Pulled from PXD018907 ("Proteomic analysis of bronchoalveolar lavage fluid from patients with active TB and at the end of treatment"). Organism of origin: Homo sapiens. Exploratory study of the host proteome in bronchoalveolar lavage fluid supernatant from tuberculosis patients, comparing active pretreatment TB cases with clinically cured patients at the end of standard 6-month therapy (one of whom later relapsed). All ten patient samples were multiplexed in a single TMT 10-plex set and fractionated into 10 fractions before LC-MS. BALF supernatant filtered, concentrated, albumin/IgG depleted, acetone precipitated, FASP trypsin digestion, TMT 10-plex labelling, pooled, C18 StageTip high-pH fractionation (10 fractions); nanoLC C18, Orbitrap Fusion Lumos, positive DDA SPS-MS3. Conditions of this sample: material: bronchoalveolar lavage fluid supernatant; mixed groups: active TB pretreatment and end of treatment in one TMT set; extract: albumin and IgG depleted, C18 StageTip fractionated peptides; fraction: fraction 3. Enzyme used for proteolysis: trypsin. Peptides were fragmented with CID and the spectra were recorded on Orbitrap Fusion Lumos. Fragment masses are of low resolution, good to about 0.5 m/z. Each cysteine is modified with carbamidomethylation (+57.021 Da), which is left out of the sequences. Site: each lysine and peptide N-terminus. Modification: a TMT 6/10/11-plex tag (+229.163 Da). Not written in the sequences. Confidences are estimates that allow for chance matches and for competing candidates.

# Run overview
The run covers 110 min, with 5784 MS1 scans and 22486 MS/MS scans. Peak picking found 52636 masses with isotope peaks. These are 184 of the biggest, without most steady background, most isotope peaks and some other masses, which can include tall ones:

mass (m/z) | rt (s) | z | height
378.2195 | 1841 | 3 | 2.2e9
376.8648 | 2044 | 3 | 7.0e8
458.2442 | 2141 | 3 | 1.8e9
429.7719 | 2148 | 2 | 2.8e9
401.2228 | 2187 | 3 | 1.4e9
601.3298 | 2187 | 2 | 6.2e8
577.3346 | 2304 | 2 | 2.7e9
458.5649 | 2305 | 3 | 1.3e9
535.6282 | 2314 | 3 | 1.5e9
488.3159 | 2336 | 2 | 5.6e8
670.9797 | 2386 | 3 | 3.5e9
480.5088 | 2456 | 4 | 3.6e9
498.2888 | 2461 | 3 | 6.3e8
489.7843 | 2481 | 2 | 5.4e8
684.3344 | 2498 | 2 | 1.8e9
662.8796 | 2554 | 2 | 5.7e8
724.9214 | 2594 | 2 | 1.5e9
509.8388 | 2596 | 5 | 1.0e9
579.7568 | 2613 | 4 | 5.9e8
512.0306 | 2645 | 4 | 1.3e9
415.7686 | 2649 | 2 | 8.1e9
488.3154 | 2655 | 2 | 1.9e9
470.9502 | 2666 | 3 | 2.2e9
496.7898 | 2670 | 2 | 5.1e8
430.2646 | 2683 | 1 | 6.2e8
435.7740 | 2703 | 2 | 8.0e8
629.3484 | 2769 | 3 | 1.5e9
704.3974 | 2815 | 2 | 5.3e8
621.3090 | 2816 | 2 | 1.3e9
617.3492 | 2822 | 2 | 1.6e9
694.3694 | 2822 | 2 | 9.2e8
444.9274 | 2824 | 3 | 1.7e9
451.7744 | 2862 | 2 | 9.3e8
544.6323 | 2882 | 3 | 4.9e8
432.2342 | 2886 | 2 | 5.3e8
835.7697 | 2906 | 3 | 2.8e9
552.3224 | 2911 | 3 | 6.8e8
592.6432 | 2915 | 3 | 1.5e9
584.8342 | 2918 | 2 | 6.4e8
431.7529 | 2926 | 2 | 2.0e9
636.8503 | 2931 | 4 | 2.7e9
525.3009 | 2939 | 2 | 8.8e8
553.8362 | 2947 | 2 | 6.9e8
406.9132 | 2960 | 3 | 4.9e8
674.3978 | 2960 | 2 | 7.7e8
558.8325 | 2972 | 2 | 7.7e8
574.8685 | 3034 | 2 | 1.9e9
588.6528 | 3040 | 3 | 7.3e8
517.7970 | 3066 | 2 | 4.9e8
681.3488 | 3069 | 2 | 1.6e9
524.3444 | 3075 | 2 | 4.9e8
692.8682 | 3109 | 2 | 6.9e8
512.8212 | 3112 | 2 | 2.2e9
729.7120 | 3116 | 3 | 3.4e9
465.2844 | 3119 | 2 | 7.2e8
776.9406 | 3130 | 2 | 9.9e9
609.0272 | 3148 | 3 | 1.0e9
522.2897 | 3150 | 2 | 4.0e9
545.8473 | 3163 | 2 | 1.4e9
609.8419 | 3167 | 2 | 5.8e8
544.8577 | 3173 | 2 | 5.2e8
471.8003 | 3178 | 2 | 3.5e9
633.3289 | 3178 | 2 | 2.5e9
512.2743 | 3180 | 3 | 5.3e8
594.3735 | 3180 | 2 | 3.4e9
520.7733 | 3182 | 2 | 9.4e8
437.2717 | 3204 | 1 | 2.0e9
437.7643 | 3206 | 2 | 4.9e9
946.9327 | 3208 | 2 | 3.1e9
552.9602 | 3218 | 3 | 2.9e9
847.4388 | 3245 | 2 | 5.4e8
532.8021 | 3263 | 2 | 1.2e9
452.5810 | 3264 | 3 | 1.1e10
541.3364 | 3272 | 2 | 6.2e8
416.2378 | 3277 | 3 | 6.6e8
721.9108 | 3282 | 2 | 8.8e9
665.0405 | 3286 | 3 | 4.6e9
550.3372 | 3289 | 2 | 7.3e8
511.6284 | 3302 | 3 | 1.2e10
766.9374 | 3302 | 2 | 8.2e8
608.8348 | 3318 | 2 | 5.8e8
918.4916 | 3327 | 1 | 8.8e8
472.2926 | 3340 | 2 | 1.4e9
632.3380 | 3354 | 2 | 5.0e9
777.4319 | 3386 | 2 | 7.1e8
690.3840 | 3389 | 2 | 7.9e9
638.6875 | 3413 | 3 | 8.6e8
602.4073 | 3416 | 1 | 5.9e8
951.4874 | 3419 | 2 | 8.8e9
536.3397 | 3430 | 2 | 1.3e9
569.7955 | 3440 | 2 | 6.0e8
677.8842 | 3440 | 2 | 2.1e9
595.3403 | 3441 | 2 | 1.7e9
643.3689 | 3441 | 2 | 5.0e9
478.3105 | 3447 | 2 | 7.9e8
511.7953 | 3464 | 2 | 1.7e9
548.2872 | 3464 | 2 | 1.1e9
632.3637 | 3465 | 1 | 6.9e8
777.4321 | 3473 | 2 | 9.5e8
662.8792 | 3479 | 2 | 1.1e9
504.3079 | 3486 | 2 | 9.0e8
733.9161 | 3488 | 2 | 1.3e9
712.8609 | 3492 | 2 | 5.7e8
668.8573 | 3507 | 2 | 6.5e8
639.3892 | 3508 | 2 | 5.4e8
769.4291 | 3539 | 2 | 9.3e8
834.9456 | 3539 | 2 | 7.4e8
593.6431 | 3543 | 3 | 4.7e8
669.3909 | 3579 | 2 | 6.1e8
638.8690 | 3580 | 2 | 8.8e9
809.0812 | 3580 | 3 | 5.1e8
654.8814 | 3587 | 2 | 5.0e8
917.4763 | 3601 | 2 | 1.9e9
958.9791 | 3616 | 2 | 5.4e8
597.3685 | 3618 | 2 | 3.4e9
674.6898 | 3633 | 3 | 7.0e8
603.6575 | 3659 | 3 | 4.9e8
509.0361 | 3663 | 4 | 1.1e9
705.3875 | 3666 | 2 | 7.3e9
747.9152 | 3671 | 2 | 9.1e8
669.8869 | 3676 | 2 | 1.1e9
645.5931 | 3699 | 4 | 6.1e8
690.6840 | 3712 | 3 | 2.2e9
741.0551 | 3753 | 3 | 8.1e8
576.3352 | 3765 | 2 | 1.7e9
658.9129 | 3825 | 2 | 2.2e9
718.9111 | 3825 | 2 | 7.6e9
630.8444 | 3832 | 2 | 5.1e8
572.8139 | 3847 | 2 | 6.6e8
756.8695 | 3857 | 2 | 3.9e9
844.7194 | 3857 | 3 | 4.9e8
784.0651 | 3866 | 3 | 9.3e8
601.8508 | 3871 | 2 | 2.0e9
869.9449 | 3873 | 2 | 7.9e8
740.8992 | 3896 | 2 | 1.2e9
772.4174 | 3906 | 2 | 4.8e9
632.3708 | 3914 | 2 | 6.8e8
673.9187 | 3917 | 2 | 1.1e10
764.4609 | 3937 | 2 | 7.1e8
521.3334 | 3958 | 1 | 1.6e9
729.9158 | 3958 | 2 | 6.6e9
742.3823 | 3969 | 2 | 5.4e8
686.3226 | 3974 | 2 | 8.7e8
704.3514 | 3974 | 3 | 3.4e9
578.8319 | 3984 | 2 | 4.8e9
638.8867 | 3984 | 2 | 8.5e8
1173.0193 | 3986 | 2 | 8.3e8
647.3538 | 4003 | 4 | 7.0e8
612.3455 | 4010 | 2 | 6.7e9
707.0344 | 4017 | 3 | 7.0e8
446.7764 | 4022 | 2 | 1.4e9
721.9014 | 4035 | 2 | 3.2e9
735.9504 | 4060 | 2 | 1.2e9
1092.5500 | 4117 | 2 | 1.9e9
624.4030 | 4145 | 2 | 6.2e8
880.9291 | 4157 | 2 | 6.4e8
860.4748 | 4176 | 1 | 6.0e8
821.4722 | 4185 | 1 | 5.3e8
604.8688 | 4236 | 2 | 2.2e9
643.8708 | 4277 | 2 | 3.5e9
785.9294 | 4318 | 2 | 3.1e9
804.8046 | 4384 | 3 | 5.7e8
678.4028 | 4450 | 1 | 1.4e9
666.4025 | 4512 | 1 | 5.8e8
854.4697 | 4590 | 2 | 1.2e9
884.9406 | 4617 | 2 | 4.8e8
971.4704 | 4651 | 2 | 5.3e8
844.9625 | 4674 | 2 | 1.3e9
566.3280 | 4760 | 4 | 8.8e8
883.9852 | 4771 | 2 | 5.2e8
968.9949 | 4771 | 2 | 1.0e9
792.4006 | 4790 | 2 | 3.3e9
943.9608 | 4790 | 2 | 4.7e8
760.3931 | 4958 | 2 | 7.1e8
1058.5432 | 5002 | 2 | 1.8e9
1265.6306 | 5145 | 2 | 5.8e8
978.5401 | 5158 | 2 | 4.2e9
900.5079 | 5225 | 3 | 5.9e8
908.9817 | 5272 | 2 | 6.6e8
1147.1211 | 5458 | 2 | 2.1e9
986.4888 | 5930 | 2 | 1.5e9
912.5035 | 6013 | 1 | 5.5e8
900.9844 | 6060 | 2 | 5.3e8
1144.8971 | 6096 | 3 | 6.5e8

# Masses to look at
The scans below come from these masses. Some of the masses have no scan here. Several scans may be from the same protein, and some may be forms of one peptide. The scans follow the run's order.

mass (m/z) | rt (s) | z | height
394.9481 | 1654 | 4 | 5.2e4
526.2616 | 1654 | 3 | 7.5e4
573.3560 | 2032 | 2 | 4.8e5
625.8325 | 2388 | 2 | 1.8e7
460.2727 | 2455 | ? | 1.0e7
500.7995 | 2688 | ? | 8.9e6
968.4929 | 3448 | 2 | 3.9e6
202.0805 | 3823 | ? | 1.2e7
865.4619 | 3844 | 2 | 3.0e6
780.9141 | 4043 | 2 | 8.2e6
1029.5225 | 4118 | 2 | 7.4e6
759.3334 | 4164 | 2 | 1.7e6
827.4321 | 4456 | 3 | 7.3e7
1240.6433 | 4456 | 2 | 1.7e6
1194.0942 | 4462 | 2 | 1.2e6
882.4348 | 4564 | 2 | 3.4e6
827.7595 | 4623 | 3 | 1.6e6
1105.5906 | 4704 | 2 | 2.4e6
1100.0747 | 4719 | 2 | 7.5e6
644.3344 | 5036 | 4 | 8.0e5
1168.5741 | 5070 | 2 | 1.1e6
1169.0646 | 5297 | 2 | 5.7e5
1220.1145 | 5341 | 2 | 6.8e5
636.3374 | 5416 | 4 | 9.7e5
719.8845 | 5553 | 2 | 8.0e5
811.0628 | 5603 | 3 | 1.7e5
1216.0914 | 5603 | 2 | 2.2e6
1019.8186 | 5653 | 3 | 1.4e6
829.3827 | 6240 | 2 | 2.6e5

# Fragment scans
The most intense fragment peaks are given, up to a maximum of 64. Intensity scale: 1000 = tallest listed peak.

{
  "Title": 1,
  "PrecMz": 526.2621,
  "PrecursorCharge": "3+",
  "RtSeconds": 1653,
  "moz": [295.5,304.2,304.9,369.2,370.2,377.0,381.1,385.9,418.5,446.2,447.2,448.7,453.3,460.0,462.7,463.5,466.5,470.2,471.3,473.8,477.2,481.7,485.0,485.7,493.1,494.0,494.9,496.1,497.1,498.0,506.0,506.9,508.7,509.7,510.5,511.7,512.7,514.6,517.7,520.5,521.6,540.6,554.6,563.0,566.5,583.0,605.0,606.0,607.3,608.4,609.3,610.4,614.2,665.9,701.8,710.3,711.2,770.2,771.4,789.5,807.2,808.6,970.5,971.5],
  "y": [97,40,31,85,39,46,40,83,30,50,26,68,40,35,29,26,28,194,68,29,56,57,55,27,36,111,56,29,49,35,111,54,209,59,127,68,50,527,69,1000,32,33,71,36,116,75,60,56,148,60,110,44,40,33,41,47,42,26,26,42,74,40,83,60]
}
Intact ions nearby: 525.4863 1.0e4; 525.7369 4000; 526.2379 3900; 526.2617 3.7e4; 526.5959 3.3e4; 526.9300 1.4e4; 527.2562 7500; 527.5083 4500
First choice: SEYPTYHTHGR
Conf.: 0.99
Other candidates: none
Protein: Mucin-1 (MUC1, P15941)
Assigned peaks: 520.5: prec-H2O 3+; 470.2: y4; 607.3: y5; 566.5: y9 2+; 609.3: b3; 369.2: y3; 385.9: y6 2+; 970.5: b6; 471.3: y4 iso1; 608.4: y5 iso1; 971.5: b6 iso1; 446.2: b2; 610.4: b3 iso1; 701.8: b10 2+; 304.2: y5 2+

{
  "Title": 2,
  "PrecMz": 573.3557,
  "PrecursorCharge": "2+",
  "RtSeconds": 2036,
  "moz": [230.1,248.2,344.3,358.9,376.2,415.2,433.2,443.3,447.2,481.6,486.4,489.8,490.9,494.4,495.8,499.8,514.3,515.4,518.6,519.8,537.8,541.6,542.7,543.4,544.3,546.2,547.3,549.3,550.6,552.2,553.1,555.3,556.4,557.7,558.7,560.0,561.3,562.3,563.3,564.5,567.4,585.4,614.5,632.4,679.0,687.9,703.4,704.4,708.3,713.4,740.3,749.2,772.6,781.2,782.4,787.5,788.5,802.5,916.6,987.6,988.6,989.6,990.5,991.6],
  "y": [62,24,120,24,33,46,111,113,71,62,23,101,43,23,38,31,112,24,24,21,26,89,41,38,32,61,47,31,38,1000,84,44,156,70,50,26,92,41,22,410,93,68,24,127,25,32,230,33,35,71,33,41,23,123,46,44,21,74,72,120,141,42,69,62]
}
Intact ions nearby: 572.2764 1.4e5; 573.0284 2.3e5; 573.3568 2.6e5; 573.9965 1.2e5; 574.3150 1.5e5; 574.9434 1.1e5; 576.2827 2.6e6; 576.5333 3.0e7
First choice: NVAAQGK
Conf.: 0.99
Other candidates: none
Protein: Rab GDP dissociation inhibitor beta (GDI2, P50395) (or a close relative)
Assigned peaks: 564.5: prec-H2O 2+; 703.4: y5; 632.4: y4; 344.3: b1; 443.3: b2; 514.3: b3; 433.2: y2; 567.4: b4-H2O; 561.3: y3; 802.5: y6; 713.4: b5; 585.4: b4; 562.3: y3 iso1; 376.2: y1; 704.4: y5 iso1; 515.4: b3 iso1

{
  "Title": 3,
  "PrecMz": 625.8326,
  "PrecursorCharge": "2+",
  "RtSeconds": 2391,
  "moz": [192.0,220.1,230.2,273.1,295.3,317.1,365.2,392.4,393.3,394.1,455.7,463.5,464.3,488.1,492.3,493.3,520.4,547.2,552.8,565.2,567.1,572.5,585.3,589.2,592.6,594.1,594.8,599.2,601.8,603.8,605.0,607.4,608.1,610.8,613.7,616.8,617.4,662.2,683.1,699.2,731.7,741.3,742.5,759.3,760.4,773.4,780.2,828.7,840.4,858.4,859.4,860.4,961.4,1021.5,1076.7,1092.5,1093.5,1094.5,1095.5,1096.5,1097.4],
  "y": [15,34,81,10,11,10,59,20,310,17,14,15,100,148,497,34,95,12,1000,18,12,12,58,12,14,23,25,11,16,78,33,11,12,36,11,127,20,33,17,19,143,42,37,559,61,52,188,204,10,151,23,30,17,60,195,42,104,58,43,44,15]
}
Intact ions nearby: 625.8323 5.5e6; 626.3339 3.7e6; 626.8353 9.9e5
First choice: YVPPSSTDR
Conf.: 0.99
Other candidates: none
Protein: Mucin-1 (MUC1, P15941)
Assigned peaks: 759.3: y7; 492.3: b2; 393.3: b1; 1076.7: b8; 858.4: y8; 616.8: prec-H2O 2+; 464.3: a2; 760.4: y7 iso1; 365.2: a1; 773.4: b5; 741.3: y7-H2O; 493.3: b2 iso1; 662.2: y6; 860.4: b6; 859.4: y8 iso1; 394.1: b1 iso1

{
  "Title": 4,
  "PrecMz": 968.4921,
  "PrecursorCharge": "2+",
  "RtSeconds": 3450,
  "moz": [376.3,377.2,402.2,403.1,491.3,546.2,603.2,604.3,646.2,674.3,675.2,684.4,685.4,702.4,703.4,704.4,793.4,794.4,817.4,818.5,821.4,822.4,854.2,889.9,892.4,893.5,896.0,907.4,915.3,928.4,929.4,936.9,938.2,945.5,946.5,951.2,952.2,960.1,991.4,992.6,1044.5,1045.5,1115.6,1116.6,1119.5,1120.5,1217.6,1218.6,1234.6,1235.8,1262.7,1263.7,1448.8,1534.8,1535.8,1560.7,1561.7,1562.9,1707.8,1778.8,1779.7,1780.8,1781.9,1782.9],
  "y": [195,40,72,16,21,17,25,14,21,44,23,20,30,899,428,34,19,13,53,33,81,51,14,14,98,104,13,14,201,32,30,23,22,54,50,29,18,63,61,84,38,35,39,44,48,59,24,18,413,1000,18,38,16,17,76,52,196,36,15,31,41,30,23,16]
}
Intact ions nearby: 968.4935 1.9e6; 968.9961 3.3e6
First choice: GDSGGAFAVQDPNDK
Conf.: 0.99
Other candidates: none
Protein: Complement C1s subcomponent (C1S, P09871)
Assigned peaks: 702.4: y4; 703.4: y4 iso1; 1234.6: b11; 376.3: y1; 892.4: b8; 821.4: b7; 402.2: b2; 991.4: b9; 945.5: y6; 817.4: y5; 1560.7: b14; 822.4: b7 iso1; 1119.5: b10; 674.3: b6; 377.2: y1 iso1; 1115.6: y8; 1044.5: y7; 818.5: y5 iso1; 928.4: y6-NH3; 685.4: y4-NH3; 603.2: b5; 1217.6: b11-NH3; 675.2: b6 iso1; 646.2: a6; 491.3: y2; 684.4: y4-H2O; 1218.6: b11-NH3 iso1; 403.1: b2 iso1

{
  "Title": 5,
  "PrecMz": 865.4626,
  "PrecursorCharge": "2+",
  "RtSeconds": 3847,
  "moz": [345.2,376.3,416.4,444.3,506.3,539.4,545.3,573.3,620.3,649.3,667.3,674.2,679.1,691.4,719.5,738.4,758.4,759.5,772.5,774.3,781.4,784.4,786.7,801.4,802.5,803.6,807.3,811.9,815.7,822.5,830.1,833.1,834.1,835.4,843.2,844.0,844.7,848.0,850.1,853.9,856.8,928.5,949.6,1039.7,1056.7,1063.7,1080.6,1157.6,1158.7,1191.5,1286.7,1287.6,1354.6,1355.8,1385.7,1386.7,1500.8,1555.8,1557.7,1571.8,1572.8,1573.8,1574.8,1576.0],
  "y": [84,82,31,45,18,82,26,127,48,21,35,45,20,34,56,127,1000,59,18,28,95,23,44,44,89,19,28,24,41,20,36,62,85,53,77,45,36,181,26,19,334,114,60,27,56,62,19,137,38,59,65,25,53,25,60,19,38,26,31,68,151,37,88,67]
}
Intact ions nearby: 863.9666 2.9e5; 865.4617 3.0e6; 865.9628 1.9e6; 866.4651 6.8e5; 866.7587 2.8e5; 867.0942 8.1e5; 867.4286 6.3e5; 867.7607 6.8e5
First choice: DVETQFNQYK
Conf.: 0.99
Other candidates: none
Protein: Mucin-1 (MUC1, P15941)
Assigned peaks: 856.8: prec-H2O 2+; 1157.6: y7; 573.3: b3; 928.5: y5; 781.4: y4; 802.5: b5; 345.2: b1; 539.4: y2; 376.3: y1; 1286.7: y8; 949.6: b6; 1385.7: y9; 1191.5: b8; 1056.7: y6; 1354.6: b9; 674.2: b4; 444.3: b2; 1158.7: y7 iso1; 667.3: y3; 416.4: a2; 545.3: a3; 1355.8: b9 iso1; 1287.6: y8 iso1; 784.4: b5-H2O; 649.3: y3-H2O; 1386.7: y9 iso1; 803.6: b5 iso1

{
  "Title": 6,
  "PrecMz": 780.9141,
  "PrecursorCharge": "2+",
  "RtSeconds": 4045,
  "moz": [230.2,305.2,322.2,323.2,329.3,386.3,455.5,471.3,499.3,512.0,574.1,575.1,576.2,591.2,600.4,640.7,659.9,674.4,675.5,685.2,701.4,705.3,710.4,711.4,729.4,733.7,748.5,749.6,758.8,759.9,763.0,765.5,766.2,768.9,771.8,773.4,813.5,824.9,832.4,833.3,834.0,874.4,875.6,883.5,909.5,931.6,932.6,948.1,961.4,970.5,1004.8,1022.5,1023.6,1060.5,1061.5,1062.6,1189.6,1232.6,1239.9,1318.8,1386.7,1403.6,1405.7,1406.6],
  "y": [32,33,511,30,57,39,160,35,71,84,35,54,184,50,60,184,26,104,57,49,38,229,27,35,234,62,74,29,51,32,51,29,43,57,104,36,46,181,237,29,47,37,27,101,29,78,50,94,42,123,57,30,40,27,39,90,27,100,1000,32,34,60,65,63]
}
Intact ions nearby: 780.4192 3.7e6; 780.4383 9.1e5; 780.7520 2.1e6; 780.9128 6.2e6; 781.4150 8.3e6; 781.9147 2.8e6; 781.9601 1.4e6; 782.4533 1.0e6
First choice: VGLTEGPSPGDFR
Conf.: 0.99
Other candidates: none
Protein: Pulmonary surfactant-associated protein A1 (SFTPA1, Q8IWL2) (or a close relative)
Assigned peaks: 322.2: y2; 832.4: y8; 729.4: b5; 970.5: b8; 771.8: prec-H2O 2+; 883.5: b7; 1232.6: y12; 1062.6: y10; 499.3: b3; 600.4: b4; 329.3: b1; 591.2: y5; 961.4: y9; 386.3: b2; 701.4: a5; 471.3: a3; 711.4: b5-H2O; 1386.7: b12; 305.2: y2-NH3; 833.3: y8 iso1

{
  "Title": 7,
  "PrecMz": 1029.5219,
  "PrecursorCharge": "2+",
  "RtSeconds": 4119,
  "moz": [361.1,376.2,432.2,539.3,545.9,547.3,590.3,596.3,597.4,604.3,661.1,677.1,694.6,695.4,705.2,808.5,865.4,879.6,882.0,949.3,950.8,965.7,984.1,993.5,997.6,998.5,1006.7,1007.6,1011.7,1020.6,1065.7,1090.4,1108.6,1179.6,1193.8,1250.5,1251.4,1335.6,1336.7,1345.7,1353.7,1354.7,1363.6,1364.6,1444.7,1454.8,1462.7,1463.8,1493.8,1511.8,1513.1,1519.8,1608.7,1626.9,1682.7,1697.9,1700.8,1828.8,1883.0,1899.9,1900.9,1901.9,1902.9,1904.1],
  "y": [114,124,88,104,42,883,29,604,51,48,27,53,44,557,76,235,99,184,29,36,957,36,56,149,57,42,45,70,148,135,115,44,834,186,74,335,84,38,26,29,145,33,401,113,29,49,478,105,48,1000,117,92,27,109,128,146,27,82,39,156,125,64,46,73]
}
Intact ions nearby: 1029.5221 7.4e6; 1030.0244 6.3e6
First choice: MADGTCQDAAIVGYK
Conf.: 0.99
Other candidates: none
Protein: Profilin-1 (PFN1, P07737)
Assigned peaks: 1511.8: y12; 950.8: y7; 547.3: b3; 1108.6: b8; 596.3: y3; 695.4: y4; 1462.7: b12; 1363.6: b11; 1250.5: b10; 808.5: y5; 1179.6: b9; 879.6: y6; 993.5: b7; 1697.9: y14; 1353.7: y10; 1020.6: prec-H2O 2+; 1682.7: b14; 376.2: y1; 1065.7: y8; 361.1: b1; 1364.6: b11 iso1; 1626.9: y13; 1463.8: b12 iso1; 539.3: y2; 865.4: b6; 1519.8: b13; 432.2: b2; 1251.4: b10 iso1; 705.2: b5; 1193.8: y9; 1454.8: y11; 604.3: b4; 1493.8: y12-H2O; 1090.4: b8-H2O; 1354.7: y10 iso1; 1444.7: b12-H2O; 1345.7: b11-H2O; 1608.7: y13-H2O

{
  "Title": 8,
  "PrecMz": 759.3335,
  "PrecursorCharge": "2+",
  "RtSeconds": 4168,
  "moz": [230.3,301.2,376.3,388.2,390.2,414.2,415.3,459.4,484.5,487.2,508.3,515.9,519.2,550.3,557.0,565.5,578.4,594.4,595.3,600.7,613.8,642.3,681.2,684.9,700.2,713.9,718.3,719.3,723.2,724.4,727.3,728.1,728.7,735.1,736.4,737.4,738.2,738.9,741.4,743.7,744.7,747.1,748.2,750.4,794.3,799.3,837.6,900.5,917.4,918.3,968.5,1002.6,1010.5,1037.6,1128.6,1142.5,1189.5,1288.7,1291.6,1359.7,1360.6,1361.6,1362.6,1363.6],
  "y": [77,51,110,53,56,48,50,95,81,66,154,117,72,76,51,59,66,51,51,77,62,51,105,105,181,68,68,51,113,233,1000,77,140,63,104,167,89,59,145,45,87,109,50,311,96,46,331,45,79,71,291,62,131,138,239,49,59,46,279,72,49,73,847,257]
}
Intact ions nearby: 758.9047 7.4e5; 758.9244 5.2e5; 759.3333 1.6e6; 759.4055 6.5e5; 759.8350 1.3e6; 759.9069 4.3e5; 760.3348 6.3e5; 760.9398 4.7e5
First choice: YDSELMCYAH
Conf.: 0.99
Other candidates: none
Protein: Di-N-acetylchitobiase (CTBS, Q01459)
Assigned peaks: 1362.6: b9; 837.6: b5; 750.4: prec-H2O 2+; 968.5: b6; 1291.6: b8; 1363.6: b9 iso1; 1128.6: b7; 724.4: b4; 508.3: b2; 1010.5: y8; 681.2: y5; 794.3: y6; 550.3: y4; 390.2: y3; 595.3: b3

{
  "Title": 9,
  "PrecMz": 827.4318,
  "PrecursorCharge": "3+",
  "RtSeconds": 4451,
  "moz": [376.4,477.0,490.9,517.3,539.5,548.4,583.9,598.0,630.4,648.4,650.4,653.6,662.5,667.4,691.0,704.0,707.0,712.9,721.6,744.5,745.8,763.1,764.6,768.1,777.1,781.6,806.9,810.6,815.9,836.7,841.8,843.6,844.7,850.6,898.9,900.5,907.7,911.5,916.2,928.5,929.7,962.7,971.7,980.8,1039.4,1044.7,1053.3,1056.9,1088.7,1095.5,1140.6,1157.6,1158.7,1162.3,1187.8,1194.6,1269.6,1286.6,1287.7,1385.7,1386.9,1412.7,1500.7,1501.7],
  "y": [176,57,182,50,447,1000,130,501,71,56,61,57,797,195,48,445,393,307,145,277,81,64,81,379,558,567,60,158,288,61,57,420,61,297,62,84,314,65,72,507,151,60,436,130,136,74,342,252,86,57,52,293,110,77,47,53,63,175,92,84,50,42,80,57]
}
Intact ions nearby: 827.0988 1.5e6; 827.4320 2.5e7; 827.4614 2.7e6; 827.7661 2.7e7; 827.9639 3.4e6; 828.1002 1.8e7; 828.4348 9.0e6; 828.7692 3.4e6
Relative to scan 5, the neutral mass is about 750.36 Da heavier. The peaks in common include that scan's y2, y3, y4, y5, y6, y7, y8 and y9. Shifted by that mass: that scan's b1 to 1095.5 (b8 here), b2 to 1194.6 (b9 here).
First choice: EGTINVHDVETQFNQYK
Conf.: 0.99
Other candidates: none
Protein: Mucin-1 (MUC1, P15941)
Assigned peaks: 548.4: b8 2+; 662.5: b10 2+; 781.6: y4; 777.1: b12 2+; 928.5: y5; 598.0: b9 2+; 539.5: y2; 704.0: b11-H2O 2+; 971.7: b15 2+; 843.6: b6; 768.1: b12-H2O 2+; 1053.3: b16 2+; 907.7: b14 2+; 712.9: b11 2+; 850.6: b13 2+; 1157.6: y7; 744.5: b5; 1056.9: y6; 667.4: y3; 490.9: b7 2+; 376.4: y1; 1286.6: y8; 810.6: y11-H2O 2+; 929.7: y5 iso1; 980.8: b7; 1158.7: y7 iso1; 1287.7: y8 iso1; 1385.7: y9; 1500.7: y10; 630.4: b4; 911.5: y5-NH3; 1269.6: y8-NH3; 650.4: y3-NH3; 844.7: b6 iso1; 653.6: b10-H2O 2+; 1095.5: b8; 1501.7: y10 iso1; 1194.6: b9; 1140.6: y7-NH3; 1386.9: y9 iso1; 517.3: b3

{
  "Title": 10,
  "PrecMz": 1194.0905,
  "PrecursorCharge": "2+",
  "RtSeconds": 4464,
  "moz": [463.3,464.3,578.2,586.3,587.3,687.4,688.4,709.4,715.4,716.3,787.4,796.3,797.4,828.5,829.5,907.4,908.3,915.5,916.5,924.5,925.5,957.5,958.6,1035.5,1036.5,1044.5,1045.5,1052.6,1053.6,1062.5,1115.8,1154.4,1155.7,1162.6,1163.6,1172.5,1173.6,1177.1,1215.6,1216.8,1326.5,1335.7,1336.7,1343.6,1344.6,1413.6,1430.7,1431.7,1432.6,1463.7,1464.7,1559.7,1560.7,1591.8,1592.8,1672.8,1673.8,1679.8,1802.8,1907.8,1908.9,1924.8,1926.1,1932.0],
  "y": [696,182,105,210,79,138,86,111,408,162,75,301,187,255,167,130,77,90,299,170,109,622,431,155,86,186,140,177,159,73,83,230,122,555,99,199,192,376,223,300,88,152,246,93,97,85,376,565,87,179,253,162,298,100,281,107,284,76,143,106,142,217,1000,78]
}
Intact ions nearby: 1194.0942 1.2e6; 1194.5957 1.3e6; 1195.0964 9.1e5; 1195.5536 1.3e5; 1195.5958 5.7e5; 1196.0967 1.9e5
First choice: INEELESQYQQSMDSK
Conf.: 0.99
Other candidates: none
Protein: Small acidic protein (SMAP, O00193)
Assigned peaks: 463.3: y2; 957.5: b6; 958.6: b6 iso1; 715.4: b4; 1430.7: y10; 796.3: y5; 828.5: b5; 1215.6: y8; 1924.8: b14; 586.3: b3; 1172.5: b8; 797.4: y5 iso1; 1044.5: b7; 464.3: y2 iso1; 1463.7: b10; 1052.6: y7; 924.5: y6; 829.5: b5 iso1; 1559.7: y11; 716.3: b4 iso1; 1035.5: y7-NH3; 1335.7: b9; 1908.9: b14-NH3 iso1; 1045.5: b7 iso1; 687.4: a4; 907.4: y6-NH3; 709.4: y4; 925.5: y6 iso1; 1672.8: y12; 1907.8: b14-NH3; 578.2: y3; 1591.8: b11; 1344.6: y9 iso1; 1343.6: y9; 1326.5: y9-NH3; 1036.5: y7-NH3 iso1; 1413.6: y10-NH3; 587.3: b3 iso1; 908.3: y6-NH3 iso1

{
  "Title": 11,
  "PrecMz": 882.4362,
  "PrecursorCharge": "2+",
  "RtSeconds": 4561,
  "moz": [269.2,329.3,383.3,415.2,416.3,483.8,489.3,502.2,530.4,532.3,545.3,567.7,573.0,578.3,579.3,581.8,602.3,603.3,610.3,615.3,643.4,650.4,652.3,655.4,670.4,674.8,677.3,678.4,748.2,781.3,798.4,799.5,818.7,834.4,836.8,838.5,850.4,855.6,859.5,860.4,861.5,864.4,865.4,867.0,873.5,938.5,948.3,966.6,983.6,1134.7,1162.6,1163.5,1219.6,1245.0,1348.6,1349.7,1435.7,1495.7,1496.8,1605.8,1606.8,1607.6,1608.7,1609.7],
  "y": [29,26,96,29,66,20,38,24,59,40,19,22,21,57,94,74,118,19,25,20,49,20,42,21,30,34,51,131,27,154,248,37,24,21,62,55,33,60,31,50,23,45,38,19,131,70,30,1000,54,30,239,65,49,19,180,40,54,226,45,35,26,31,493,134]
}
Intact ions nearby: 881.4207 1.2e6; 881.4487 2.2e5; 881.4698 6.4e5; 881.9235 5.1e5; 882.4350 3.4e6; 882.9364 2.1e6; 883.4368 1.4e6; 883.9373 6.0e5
First choice: VCYEGQPVGEFIH
Conf.: 0.99
Other candidates: none
Protein: Glycerol-3-phosphate dehydrogenase [NAD(+)], cytoplasmic (GPD1, P21695)
Assigned peaks: 966.6: b6; 1608.7: b12; 798.4: y7; 1162.6: b8; 1495.7: b11; 1348.6: b10; 781.3: b4; 1609.7: b12 iso1; 873.5: prec-H2O 2+; 602.3: y5; 938.5: a6; 416.3: y3; 1163.5: b8 iso1; 838.5: b5; 1435.7: y12; 983.6: y9; 1219.6: b9; 1496.8: b11 iso1; 652.3: b3; 1349.7: b10 iso1; 489.3: b2; 799.5: y7 iso1; 948.3: b6-H2O; 1134.7: a8; 269.2: y2; 329.3: b1; 545.3: y4; 603.3: y5 iso1

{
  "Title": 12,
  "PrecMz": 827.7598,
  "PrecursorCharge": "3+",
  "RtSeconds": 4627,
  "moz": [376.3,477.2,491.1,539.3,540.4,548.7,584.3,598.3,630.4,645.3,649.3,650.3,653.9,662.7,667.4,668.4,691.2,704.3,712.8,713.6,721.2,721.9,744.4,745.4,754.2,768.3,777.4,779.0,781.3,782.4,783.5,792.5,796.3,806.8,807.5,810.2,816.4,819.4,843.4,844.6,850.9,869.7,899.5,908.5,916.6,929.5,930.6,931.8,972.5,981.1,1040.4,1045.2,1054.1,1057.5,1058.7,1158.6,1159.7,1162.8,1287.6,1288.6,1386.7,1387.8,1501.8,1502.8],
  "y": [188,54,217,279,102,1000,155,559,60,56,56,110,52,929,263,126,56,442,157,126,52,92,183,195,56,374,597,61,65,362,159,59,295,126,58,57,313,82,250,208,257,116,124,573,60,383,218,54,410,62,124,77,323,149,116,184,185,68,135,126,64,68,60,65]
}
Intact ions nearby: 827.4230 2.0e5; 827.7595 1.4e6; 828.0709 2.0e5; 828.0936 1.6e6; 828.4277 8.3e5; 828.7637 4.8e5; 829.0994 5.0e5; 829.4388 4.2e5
Compared with scan 9, the neutral mass is about 0.98 Da heavier. The peaks in common include scan 9's b9 2+, b10 2+, b11 2+, b12 2+, b13 2+, y1, y2 and y3.
First choice: EGTINVHDVETQFN[Deamidated]QYK
Conf.: 0.95
Other candidates: none
Protein: Mucin-1 (MUC1, P15941)
Assigned peaks: 548.7: b8 2+; 662.7: b10 2+; 777.4: b12 2+; 598.3: b9 2+; 929.5: y5; 782.4: y4; 539.3: y2; 667.4: y3; 850.9: b13 2+; 843.4: b6; 930.6: y5 iso1; 491.1: b7 2+; 376.3: y1; 1158.6: y7; 744.4: b5; 783.5: y4 iso1; 712.8: b11 2+; 1057.5: y6; 1287.6: y8; 1288.6: y8 iso1; 668.4: y3 iso1; 869.7: y12 2+; 650.3: y3-NH3; 540.4: y2 iso1; 1387.8: y9 iso1; 1502.8: y10 iso1; 1386.7: y9; 630.4: b4; 1501.8: y10

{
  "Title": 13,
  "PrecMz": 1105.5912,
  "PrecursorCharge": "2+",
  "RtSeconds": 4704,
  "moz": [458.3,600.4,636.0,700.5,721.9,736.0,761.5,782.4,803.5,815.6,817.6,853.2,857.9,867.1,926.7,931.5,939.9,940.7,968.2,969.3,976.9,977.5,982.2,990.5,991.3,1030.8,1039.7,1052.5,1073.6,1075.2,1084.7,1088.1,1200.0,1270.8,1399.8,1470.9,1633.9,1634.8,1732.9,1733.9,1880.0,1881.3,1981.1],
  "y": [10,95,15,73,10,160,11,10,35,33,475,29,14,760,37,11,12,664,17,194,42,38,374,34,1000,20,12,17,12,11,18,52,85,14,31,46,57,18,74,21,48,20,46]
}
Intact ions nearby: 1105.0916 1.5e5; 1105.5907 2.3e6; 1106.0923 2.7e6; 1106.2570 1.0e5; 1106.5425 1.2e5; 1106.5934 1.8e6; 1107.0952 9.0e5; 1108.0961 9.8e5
First choice: VEKPTADAEAYVFTPN
Conf.: 0.99
Other candidates: none
Protein: Complement C1s subcomponent (C1S, P09871)
Assigned peaks: 991.3: b14 2+; 867.1: b12 2+; 940.7: y8 or b13 2+; 817.6: b11 2+; 982.2: b14-H2O 2+; 736.0: b10 2+; 1200.0: b7; 1732.9: b12; 700.5: b9 2+; 1633.9: b11; 1880.0: b13; 1981.1: b14; 1470.9: b10; 815.6: b3; 1399.8: b9; 1733.9: b12 iso1; 1634.8: b11 iso1; 1084.7: b6; 1270.8: b8; 458.3: b2

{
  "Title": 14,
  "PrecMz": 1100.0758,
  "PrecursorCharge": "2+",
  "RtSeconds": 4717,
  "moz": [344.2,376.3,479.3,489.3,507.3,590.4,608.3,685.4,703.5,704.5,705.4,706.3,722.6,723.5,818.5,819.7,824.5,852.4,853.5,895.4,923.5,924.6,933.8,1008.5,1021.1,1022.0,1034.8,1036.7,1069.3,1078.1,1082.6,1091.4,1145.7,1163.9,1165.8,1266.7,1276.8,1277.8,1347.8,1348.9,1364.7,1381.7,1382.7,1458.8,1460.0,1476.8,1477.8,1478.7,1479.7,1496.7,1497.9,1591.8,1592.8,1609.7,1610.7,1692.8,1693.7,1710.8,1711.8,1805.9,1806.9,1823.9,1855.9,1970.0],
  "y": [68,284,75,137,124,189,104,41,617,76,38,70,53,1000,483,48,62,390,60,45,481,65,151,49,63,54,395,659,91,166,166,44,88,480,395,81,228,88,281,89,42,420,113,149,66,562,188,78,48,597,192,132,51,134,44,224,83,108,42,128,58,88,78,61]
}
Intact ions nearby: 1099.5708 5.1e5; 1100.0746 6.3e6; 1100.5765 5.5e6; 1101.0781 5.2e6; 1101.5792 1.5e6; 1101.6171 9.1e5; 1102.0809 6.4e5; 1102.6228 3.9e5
First choice: NYTDEAIETDDLTIK
Conf.: 0.99
Other candidates: none
Protein: Proteasome subunit alpha type-7 (PSMA7, O14818)
Assigned peaks: 723.5: b4; 1036.7: b7; 703.5: y4; 1496.7: b11; 1476.8: y11; 818.5: y5; 923.5: b6; 1163.9: y8; 1381.7: b10; 1165.8: b8; 1034.8: y7; 852.4: b5; 376.3: y1; 1347.8: y10; 1276.8: y9; 1692.8: y13 or b13-H2O; 590.4: y3 or b3-H2O; 1477.8: y11 iso1; 933.8: y6; 1458.8: y11-H2O; 489.3: y2 or b2-H2O; 1609.7: b12; 1591.8: y12; 1805.9: b14-H2O; 507.3: b2; 1382.7: b10 iso1; 1710.8: b13; 608.3: b3; 1348.9: y10 iso1; 1823.9: b14; 1277.8: y9 iso1; 1145.7: y8-H2O; 1266.7: b9; 1855.9: y14; 704.5: y4 iso1; 479.3: a2; 706.3: b4-NH3; 344.2: b1; 1460.0: y11-H2O iso1; 924.6: b6 iso1; 824.5: a5; 853.5: b5 iso1; 1008.5: a7; 819.7: y5 iso1; 895.4: a6; 1091.4: prec-H2O 2+; 1610.7: b12 iso1; 1364.7: b10-NH3; 1711.8: b13 iso1; 685.4: y4-H2O

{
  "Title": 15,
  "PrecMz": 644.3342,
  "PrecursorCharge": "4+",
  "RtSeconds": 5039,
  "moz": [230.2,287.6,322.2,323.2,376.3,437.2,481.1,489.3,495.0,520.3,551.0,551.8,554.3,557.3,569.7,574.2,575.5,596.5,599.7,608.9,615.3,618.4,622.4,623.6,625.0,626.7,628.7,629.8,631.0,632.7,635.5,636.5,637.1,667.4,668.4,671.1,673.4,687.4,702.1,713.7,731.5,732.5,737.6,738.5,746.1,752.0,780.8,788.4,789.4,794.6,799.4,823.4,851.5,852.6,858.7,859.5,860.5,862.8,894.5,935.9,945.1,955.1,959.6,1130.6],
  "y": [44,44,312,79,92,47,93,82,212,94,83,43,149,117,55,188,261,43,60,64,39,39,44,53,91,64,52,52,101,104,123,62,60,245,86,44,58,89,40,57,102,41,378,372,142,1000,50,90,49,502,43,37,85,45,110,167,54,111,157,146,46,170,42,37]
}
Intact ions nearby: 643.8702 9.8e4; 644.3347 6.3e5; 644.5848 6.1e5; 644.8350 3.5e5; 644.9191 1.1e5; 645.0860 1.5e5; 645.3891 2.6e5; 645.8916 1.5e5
First choice: no reliable match

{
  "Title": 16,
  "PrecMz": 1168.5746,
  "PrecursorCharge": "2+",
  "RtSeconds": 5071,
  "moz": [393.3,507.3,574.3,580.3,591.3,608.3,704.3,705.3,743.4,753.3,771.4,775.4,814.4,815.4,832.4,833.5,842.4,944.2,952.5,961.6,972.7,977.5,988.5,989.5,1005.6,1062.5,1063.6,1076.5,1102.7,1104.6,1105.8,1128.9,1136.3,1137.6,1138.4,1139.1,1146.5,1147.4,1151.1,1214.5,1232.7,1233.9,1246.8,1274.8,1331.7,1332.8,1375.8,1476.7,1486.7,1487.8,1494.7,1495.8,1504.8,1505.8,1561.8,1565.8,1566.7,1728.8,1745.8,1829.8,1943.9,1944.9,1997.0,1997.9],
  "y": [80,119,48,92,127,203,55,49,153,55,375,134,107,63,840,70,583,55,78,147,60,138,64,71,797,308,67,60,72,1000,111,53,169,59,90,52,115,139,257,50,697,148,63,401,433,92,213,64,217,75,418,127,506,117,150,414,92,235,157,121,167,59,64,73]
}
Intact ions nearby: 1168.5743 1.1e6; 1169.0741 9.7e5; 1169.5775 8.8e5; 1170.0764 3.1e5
Relative to scan 6, the neutral mass is about 775.32 Da heavier. Recurring here: that scan's y8, y9, y10 and y12. Moved by the same mass: scan 6's b1 to 1104.6 (b7 here), b3 to 1274.8 (b9 here), b4 to 1375.8 (b10 here), b5 to 1504.8 (b11 here), b8 to 1745.8 (b14 here).
First choice: YNTYAYVGLTEGPSPGDFR
Conf.: 0.99
Other candidates: none
Protein: Pulmonary surfactant-associated protein A1 (SFTPA1, Q8IWL2) (or a close relative)
Assigned peaks: 1104.6: b7; 832.4: y8; 1005.6: b6; 1232.7: y12; 842.4: b5; 1504.8: b11; 1331.7: y13; 1494.7: y14; 1565.8: y15; 1274.8: b9; 771.4: b4; 1062.5: y10; 1728.8: y16; 1486.7: b11-H2O; 1375.8: b10; 608.3: b3; 1943.9: y18; 1745.8: b14; 743.4: a4; 1561.8: b12; 1233.9: y12 iso1; 961.6: y9; 977.5: a6; 775.4: y7; 591.3: y5 or b3-NH3; 1495.8: y14 iso1; 1829.8: y17; 507.3: b2; 1505.8: b11 iso1; 1105.8: b7 iso1; 814.4: y8-H2O or a5; 1332.8: y13 iso1; 580.3: a3; 1566.7: y15 iso1; 393.3: b1; 833.5: y8 iso1; 1063.6: y10 iso1; 1997.0: b17-H2O; 988.5: b6-NH3; 1246.8: a9; 972.7: y18 2+; 1076.5: a7; 1944.9: y18 iso1; 753.3: b4-H2O; 1214.5: y12-H2O; 574.3: y5-NH3

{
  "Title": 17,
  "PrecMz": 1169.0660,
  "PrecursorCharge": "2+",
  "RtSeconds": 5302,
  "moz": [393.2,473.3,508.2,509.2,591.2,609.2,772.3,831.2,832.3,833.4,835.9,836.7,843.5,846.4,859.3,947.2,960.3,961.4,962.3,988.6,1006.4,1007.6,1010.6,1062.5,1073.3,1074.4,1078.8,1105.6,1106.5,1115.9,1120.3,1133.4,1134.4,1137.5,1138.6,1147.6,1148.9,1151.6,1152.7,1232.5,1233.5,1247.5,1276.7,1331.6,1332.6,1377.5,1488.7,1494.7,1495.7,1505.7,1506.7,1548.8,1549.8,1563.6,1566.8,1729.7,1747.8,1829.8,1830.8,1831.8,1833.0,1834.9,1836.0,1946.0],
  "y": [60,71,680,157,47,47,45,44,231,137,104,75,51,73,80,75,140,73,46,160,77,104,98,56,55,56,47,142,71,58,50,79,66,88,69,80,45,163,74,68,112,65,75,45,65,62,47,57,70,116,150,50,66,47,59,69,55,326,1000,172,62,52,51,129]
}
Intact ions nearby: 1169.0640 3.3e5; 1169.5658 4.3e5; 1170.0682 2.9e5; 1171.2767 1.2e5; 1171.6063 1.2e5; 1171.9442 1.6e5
Relative to scan 16, the neutral mass is about 0.98 Da heavier. Shared peaks include scan 16's b1, y8, y10, y12, y13, y14 and y17.
First choice: YN[Deamidated]TYAYVGLTEGPSPGDFR
Conf.: 0.99
Other candidates: none
Protein: Pulmonary surfactant-associated protein A1 (SFTPA1, Q8IWL2) (or a close relative)
Assigned peaks: 508.2: b2; 1829.8: y17; 832.3: y8; 988.6: b6-H2O; 509.2: b2 iso1; 1105.6: b7; 833.4: y8 iso1; 1505.7: b11; 1006.4: b6; 1106.5: b7 iso1; 1232.5: y12; 1247.5: a9; 393.2: b1; 1494.7: y14; 1062.5: y10; 843.5: b5; 1548.8: y15-NH3; 609.2: b3; 1488.7: b11-NH3; 1331.6: y13; 772.3: b4

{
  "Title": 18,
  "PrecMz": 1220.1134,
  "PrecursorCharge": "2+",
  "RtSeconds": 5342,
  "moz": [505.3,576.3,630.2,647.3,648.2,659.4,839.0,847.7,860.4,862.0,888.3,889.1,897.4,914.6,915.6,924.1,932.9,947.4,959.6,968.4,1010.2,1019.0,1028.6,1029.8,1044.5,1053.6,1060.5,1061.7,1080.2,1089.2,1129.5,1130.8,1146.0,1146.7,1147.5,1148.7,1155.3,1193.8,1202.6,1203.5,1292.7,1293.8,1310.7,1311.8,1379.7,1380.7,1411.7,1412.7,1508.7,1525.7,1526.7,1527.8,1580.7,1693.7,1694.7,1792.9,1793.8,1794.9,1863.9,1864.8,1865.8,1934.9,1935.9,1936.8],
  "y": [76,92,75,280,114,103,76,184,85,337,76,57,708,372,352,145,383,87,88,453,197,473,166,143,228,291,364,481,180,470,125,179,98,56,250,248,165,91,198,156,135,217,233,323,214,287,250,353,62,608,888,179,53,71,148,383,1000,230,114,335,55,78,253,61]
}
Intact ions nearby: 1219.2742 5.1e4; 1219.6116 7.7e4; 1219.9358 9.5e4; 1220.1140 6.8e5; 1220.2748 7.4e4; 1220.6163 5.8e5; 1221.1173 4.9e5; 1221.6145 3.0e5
First choice: VSAGN[Deamidated]GGSSLSYTNPAVAATSANL
Conf.: 0.90
Other candidates: none
Protein: Mucin-1 (MUC1, P15941)
Assigned peaks: 897.4: y10-NH3; 1525.7: b14; 1792.9: b17; 914.6: y10; 1060.5: b10; 647.3: y7; 1935.9: y21-NH3; 1147.5: b11; 1411.7: b13; 1310.7: b12; 1379.7: y14; 1028.6: y11; 1292.7: y13; 1129.5: y12 or b11-H2O; 648.2: y7 iso1; 1863.9: b18; 659.4: b5; 576.3: y6; 947.4: b9; 860.4: b8; 505.3: y5; 630.2: y7-NH3; 1693.7: b16; 1508.7: b14-NH3; 1936.8: y21-NH3 iso1

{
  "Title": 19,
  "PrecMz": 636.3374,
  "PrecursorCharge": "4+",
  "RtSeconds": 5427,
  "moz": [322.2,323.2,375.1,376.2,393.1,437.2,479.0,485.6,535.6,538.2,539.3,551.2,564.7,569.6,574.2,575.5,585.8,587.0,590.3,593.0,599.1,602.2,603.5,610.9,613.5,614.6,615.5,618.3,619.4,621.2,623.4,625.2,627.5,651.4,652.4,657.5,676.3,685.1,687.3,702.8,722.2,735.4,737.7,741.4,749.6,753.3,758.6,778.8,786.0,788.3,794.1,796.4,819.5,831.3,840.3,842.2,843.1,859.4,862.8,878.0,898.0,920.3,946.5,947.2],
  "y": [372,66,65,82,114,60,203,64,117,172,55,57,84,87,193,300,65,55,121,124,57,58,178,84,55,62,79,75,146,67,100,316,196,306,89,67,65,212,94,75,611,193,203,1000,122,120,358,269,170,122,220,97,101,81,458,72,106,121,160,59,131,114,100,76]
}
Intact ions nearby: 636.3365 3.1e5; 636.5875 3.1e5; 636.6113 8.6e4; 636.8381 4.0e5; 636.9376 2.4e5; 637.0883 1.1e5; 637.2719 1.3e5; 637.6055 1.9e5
First choice: GPPGLPAHLDEELQATLHDFR
Conf.: 0.99
Other candidates: none
Protein: Pulmonary surfactant-associated protein A1 (SFTPA1, Q8IWL2) (or a close relative)
Assigned peaks: 741.4: b19 3+; 722.2: b12 2+; 322.2: y2; 651.4: b5; 794.1: y13 2+; 479.0: b8 2+; 574.2: y4; 538.2: b4; 898.0: y15 2+; 593.0: b10 2+; 788.3: y6; 859.4: y7; 535.6: b9 2+; 819.5: b7; 946.5: y16 2+; 623.4: a5; 687.3: y5; 652.4: b5 iso1; 615.5: y10 2+; 657.5: b11 2+; 437.2: y3; 878.0: b15 2+; 539.3: b4 iso1

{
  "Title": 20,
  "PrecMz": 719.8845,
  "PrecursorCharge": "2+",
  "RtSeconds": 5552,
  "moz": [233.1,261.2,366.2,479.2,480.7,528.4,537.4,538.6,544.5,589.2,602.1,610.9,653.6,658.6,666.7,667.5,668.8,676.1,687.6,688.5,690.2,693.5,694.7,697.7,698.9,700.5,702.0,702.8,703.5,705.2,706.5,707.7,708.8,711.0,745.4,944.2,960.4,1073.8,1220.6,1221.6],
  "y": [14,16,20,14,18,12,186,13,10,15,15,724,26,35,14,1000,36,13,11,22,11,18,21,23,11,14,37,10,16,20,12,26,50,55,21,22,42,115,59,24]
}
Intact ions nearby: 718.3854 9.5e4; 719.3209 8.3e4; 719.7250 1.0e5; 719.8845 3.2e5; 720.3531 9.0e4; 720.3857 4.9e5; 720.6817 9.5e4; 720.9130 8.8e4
First choice: DLGTESQIFIS
Conf.: 0.90
Other candidates: none
Protein: Rab GDP dissociation inhibitor beta (GDI2, P50395)
Assigned peaks: 537.4: b8 2+; 1073.8: b8; 1220.6: b9; 711.0: prec-H2O 2+; 960.4: b7; 1221.6: b9 iso1; 745.4: b5; 366.2: y3; 479.2: y4

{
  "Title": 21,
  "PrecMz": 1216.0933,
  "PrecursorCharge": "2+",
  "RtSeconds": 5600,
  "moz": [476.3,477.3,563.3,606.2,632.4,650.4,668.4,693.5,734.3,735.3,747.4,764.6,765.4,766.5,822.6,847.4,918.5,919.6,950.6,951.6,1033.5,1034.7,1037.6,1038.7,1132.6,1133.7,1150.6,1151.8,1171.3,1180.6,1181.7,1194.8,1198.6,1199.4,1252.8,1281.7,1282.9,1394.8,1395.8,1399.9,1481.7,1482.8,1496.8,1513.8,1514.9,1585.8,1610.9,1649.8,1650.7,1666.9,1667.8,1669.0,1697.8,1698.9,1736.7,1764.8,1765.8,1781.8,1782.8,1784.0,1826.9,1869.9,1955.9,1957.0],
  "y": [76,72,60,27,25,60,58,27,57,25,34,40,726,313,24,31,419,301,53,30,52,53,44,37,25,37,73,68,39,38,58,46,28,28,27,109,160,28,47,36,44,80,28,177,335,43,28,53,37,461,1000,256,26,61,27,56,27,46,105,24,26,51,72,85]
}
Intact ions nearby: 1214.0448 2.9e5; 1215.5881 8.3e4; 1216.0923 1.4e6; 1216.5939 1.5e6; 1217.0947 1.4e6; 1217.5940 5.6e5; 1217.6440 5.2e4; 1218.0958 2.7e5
First choice: VFSSN[Deamidated]GQSITFDAIQEACAR
Conf.: 0.98
Other candidates: none
Protein: Pulmonary surfactant-associated protein A1 (SFTPA1, Q8IWL2) (or a close relative)
Assigned peaks: 765.4: b5; 1666.9: y15; 918.5: y8; 766.5: b5 iso1; 919.6: y8 iso1; 1513.8: b12; 1281.7: y11; 1957.0: y18 iso1; 476.3: b2; 1150.6: b9; 477.3: y4; 1955.9: y18; 563.3: b3; 650.4: b4; 734.3: y6; 1764.8: y16-NH3; 950.6: b7; 1649.8: y15-NH3; 1033.5: y9; 1781.8: y16; 1481.7: y13; 1037.6: b8; 1180.6: y10; 1133.7: b9-NH3; 1038.7: b8 iso1; 1650.7: y15-NH3 iso1; 747.4: b5-H2O; 847.4: y7; 951.6: b7 iso1; 1496.8: b12-NH3; 1394.8: y12; 606.2: y5; 1765.8: y16-NH3 iso1; 1697.8: b14; 1132.6: b9-H2O; 735.3: y6 iso1; 632.4: b4-H2O; 822.6: b6

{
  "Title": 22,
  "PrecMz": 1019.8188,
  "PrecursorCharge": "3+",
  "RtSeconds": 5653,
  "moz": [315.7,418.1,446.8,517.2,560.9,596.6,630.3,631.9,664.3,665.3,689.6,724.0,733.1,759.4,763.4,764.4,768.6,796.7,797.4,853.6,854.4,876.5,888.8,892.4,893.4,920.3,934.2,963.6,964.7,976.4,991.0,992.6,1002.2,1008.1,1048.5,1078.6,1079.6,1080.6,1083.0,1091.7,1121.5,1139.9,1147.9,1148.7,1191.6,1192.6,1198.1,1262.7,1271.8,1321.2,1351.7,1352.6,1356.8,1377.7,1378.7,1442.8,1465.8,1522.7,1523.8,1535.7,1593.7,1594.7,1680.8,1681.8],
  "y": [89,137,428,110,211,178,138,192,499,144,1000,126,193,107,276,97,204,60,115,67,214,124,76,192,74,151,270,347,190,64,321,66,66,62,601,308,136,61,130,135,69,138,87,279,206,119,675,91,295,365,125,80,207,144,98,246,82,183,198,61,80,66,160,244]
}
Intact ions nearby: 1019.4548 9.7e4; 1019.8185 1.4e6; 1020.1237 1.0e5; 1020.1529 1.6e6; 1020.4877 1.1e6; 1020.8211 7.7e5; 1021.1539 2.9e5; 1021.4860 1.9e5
First choice: REDFDVEAADSAGNCLDSLVFVAGDR
Conf.: 0.99
Other candidates: none
Protein: Complement C1s subcomponent (C1S, P09871)
Assigned peaks: 689.6: b10 2+; 1048.5: b17 2+; 664.3: y6; 446.8: b5 2+; 963.6: y9; 1078.6: y10; 763.4: y7; 934.2: y18 2+ or b15 2+; 854.4: b14 2+; 560.9: b7 2+; 1191.6: y11; 768.6: b12 2+; 1523.8: y14 iso1; 733.1: b11 2+; 631.9: b9 2+; 892.4: b5; 964.7: y9 iso1; 1522.7: y14; 596.6: y11 2+ or b8 2+; 1680.8: y16; 665.3: y6 iso1; 1377.7: b10; 630.3: b3; 418.1: y4; 1079.6: y10 iso1; 1091.7: b18 2+; 1351.7: y12; 876.5: y8; 1192.6: y11 iso1; 517.2: y5; 759.4: b4-H2O or b12-H2O 2+; 1378.7: b10 iso1; 764.4: y7 iso1; 315.7: b3 2+; 1147.9: b19 2+; 1465.8: y13; 1352.6: y12 iso1; 1593.7: y15; 893.4: b5 iso1; 1594.7: y15 iso1; 1535.7: b12; 796.7: b13 2+

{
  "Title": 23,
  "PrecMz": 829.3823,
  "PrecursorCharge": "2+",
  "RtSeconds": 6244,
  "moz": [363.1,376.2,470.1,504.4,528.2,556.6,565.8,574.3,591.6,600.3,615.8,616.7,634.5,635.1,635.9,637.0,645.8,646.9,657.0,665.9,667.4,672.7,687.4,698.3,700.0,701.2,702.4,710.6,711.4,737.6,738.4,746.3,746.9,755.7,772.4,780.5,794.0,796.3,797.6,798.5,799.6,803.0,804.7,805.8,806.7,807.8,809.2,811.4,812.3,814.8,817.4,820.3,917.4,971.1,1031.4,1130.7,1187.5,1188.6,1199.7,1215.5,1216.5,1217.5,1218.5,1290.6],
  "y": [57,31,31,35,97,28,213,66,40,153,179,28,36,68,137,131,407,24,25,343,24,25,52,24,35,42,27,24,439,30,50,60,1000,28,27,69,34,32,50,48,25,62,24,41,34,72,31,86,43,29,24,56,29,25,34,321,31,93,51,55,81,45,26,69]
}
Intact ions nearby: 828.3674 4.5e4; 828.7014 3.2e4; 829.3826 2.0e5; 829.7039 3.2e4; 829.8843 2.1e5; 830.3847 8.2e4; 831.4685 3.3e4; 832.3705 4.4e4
First choice: ICALDDNVCMAF
Conf.: 0.90
Other candidates: none
Protein: Proteasome subunit alpha type-7 (PSMA7, O14818)
Assigned peaks: 1130.7: b8; 528.2: y4; 1290.6: b9; 574.3: b3; 687.4: b4; 917.4: b6

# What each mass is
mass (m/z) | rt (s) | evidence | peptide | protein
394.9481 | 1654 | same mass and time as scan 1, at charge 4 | SEYPTYHTHGR | MUC1
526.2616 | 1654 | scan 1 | SEYPTYHTHGR | MUC1
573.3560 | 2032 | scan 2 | NVAAQGK | GDI2 (or a close relative)
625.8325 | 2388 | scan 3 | YVPPSSTDR | MUC1
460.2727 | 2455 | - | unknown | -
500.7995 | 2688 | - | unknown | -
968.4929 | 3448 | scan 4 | GDSGGAFAVQDPNDK | C1S
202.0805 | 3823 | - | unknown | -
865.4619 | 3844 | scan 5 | DVETQFNQYK | MUC1
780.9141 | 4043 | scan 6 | VGLTEGPSPGDFR | SFTPA1 (or a close relative)
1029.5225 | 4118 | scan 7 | MADGTCQDAAIVGYK | PFN1
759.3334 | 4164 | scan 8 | YDSELMCYAH | CTBS
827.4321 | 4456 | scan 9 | EGTINVHDVETQFNQYK | MUC1
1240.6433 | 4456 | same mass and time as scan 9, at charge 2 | EGTINVHDVETQFNQYK | MUC1
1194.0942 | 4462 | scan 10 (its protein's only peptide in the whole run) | INEELESQYQQSMDSK | SMAP (rests on one peptide)
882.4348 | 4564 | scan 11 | VCYEGQPVGEFIH | GPD1
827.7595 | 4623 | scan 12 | EGTINVHDVETQFN[Deamidated]QYK | MUC1
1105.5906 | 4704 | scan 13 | VEKPTADAEAYVFTPN | C1S
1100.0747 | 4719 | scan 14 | NYTDEAIETDDLTIK | PSMA7
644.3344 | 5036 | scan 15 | unknown | -
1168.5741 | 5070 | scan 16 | YNTYAYVGLTEGPSPGDFR | SFTPA1 (or a close relative)
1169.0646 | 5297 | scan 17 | YN[Deamidated]TYAYVGLTEGPSPGDFR | SFTPA1 (or a close relative)
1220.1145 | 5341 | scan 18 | VSAGN[Deamidated]GGSSLSYTNPAVAATSANL | MUC1
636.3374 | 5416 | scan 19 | GPPGLPAHLDEELQATLHDFR | SFTPA1 (or a close relative)
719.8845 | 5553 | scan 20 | DLGTESQIFIS | GDI2
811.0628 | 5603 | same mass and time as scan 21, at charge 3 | VFSSN[Deamidated]GQSITFDAIQEACAR | SFTPA1 (or a close relative)
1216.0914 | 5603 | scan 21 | VFSSN[Deamidated]GQSITFDAIQEACAR | SFTPA1 (or a close relative)
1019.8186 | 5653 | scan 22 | REDFDVEAADSAGNCLDSLVFVAGDR | C1S
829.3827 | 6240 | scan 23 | ICALDDNVCMAF | PSMA7

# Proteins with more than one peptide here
- Scans 1, 3, 5, 9, 12 and 18: 5 peptides of Mucin-1 (MUC1, P15941). These scans cover residues 1109-1125, 1207-1226 and 1232-1255 of its 1255 residues.
- Scans 2 and 20: 2 peptides of Rab GDP dissociation inhibitor beta (GDI2, P50395). These scans cover residues 342-348 and 391-401 of its 445 residues. 1 of the peptides could also come from a close relative.
- Scans 4, 13 and 22: 3 peptides of Complement C1s subcomponent (C1S, P09871). These scans cover residues 220-245, 600-615 and 630-644 of its 688 residues.
- Scans 6, 16, 17, 19 and 21: 4 peptides of Pulmonary surfactant-associated protein A1 (SFTPA1, Q8IWL2). These scans cover residues 95-115, 138-157 and 181-199 of its 248 residues. Each could also come from a close relative.
- Scans 14 and 23: 2 peptides of Proteasome subunit alpha type-7 (PSMA7, O14818). These scans cover residues 62-73 and 175-189 of its 248 residues.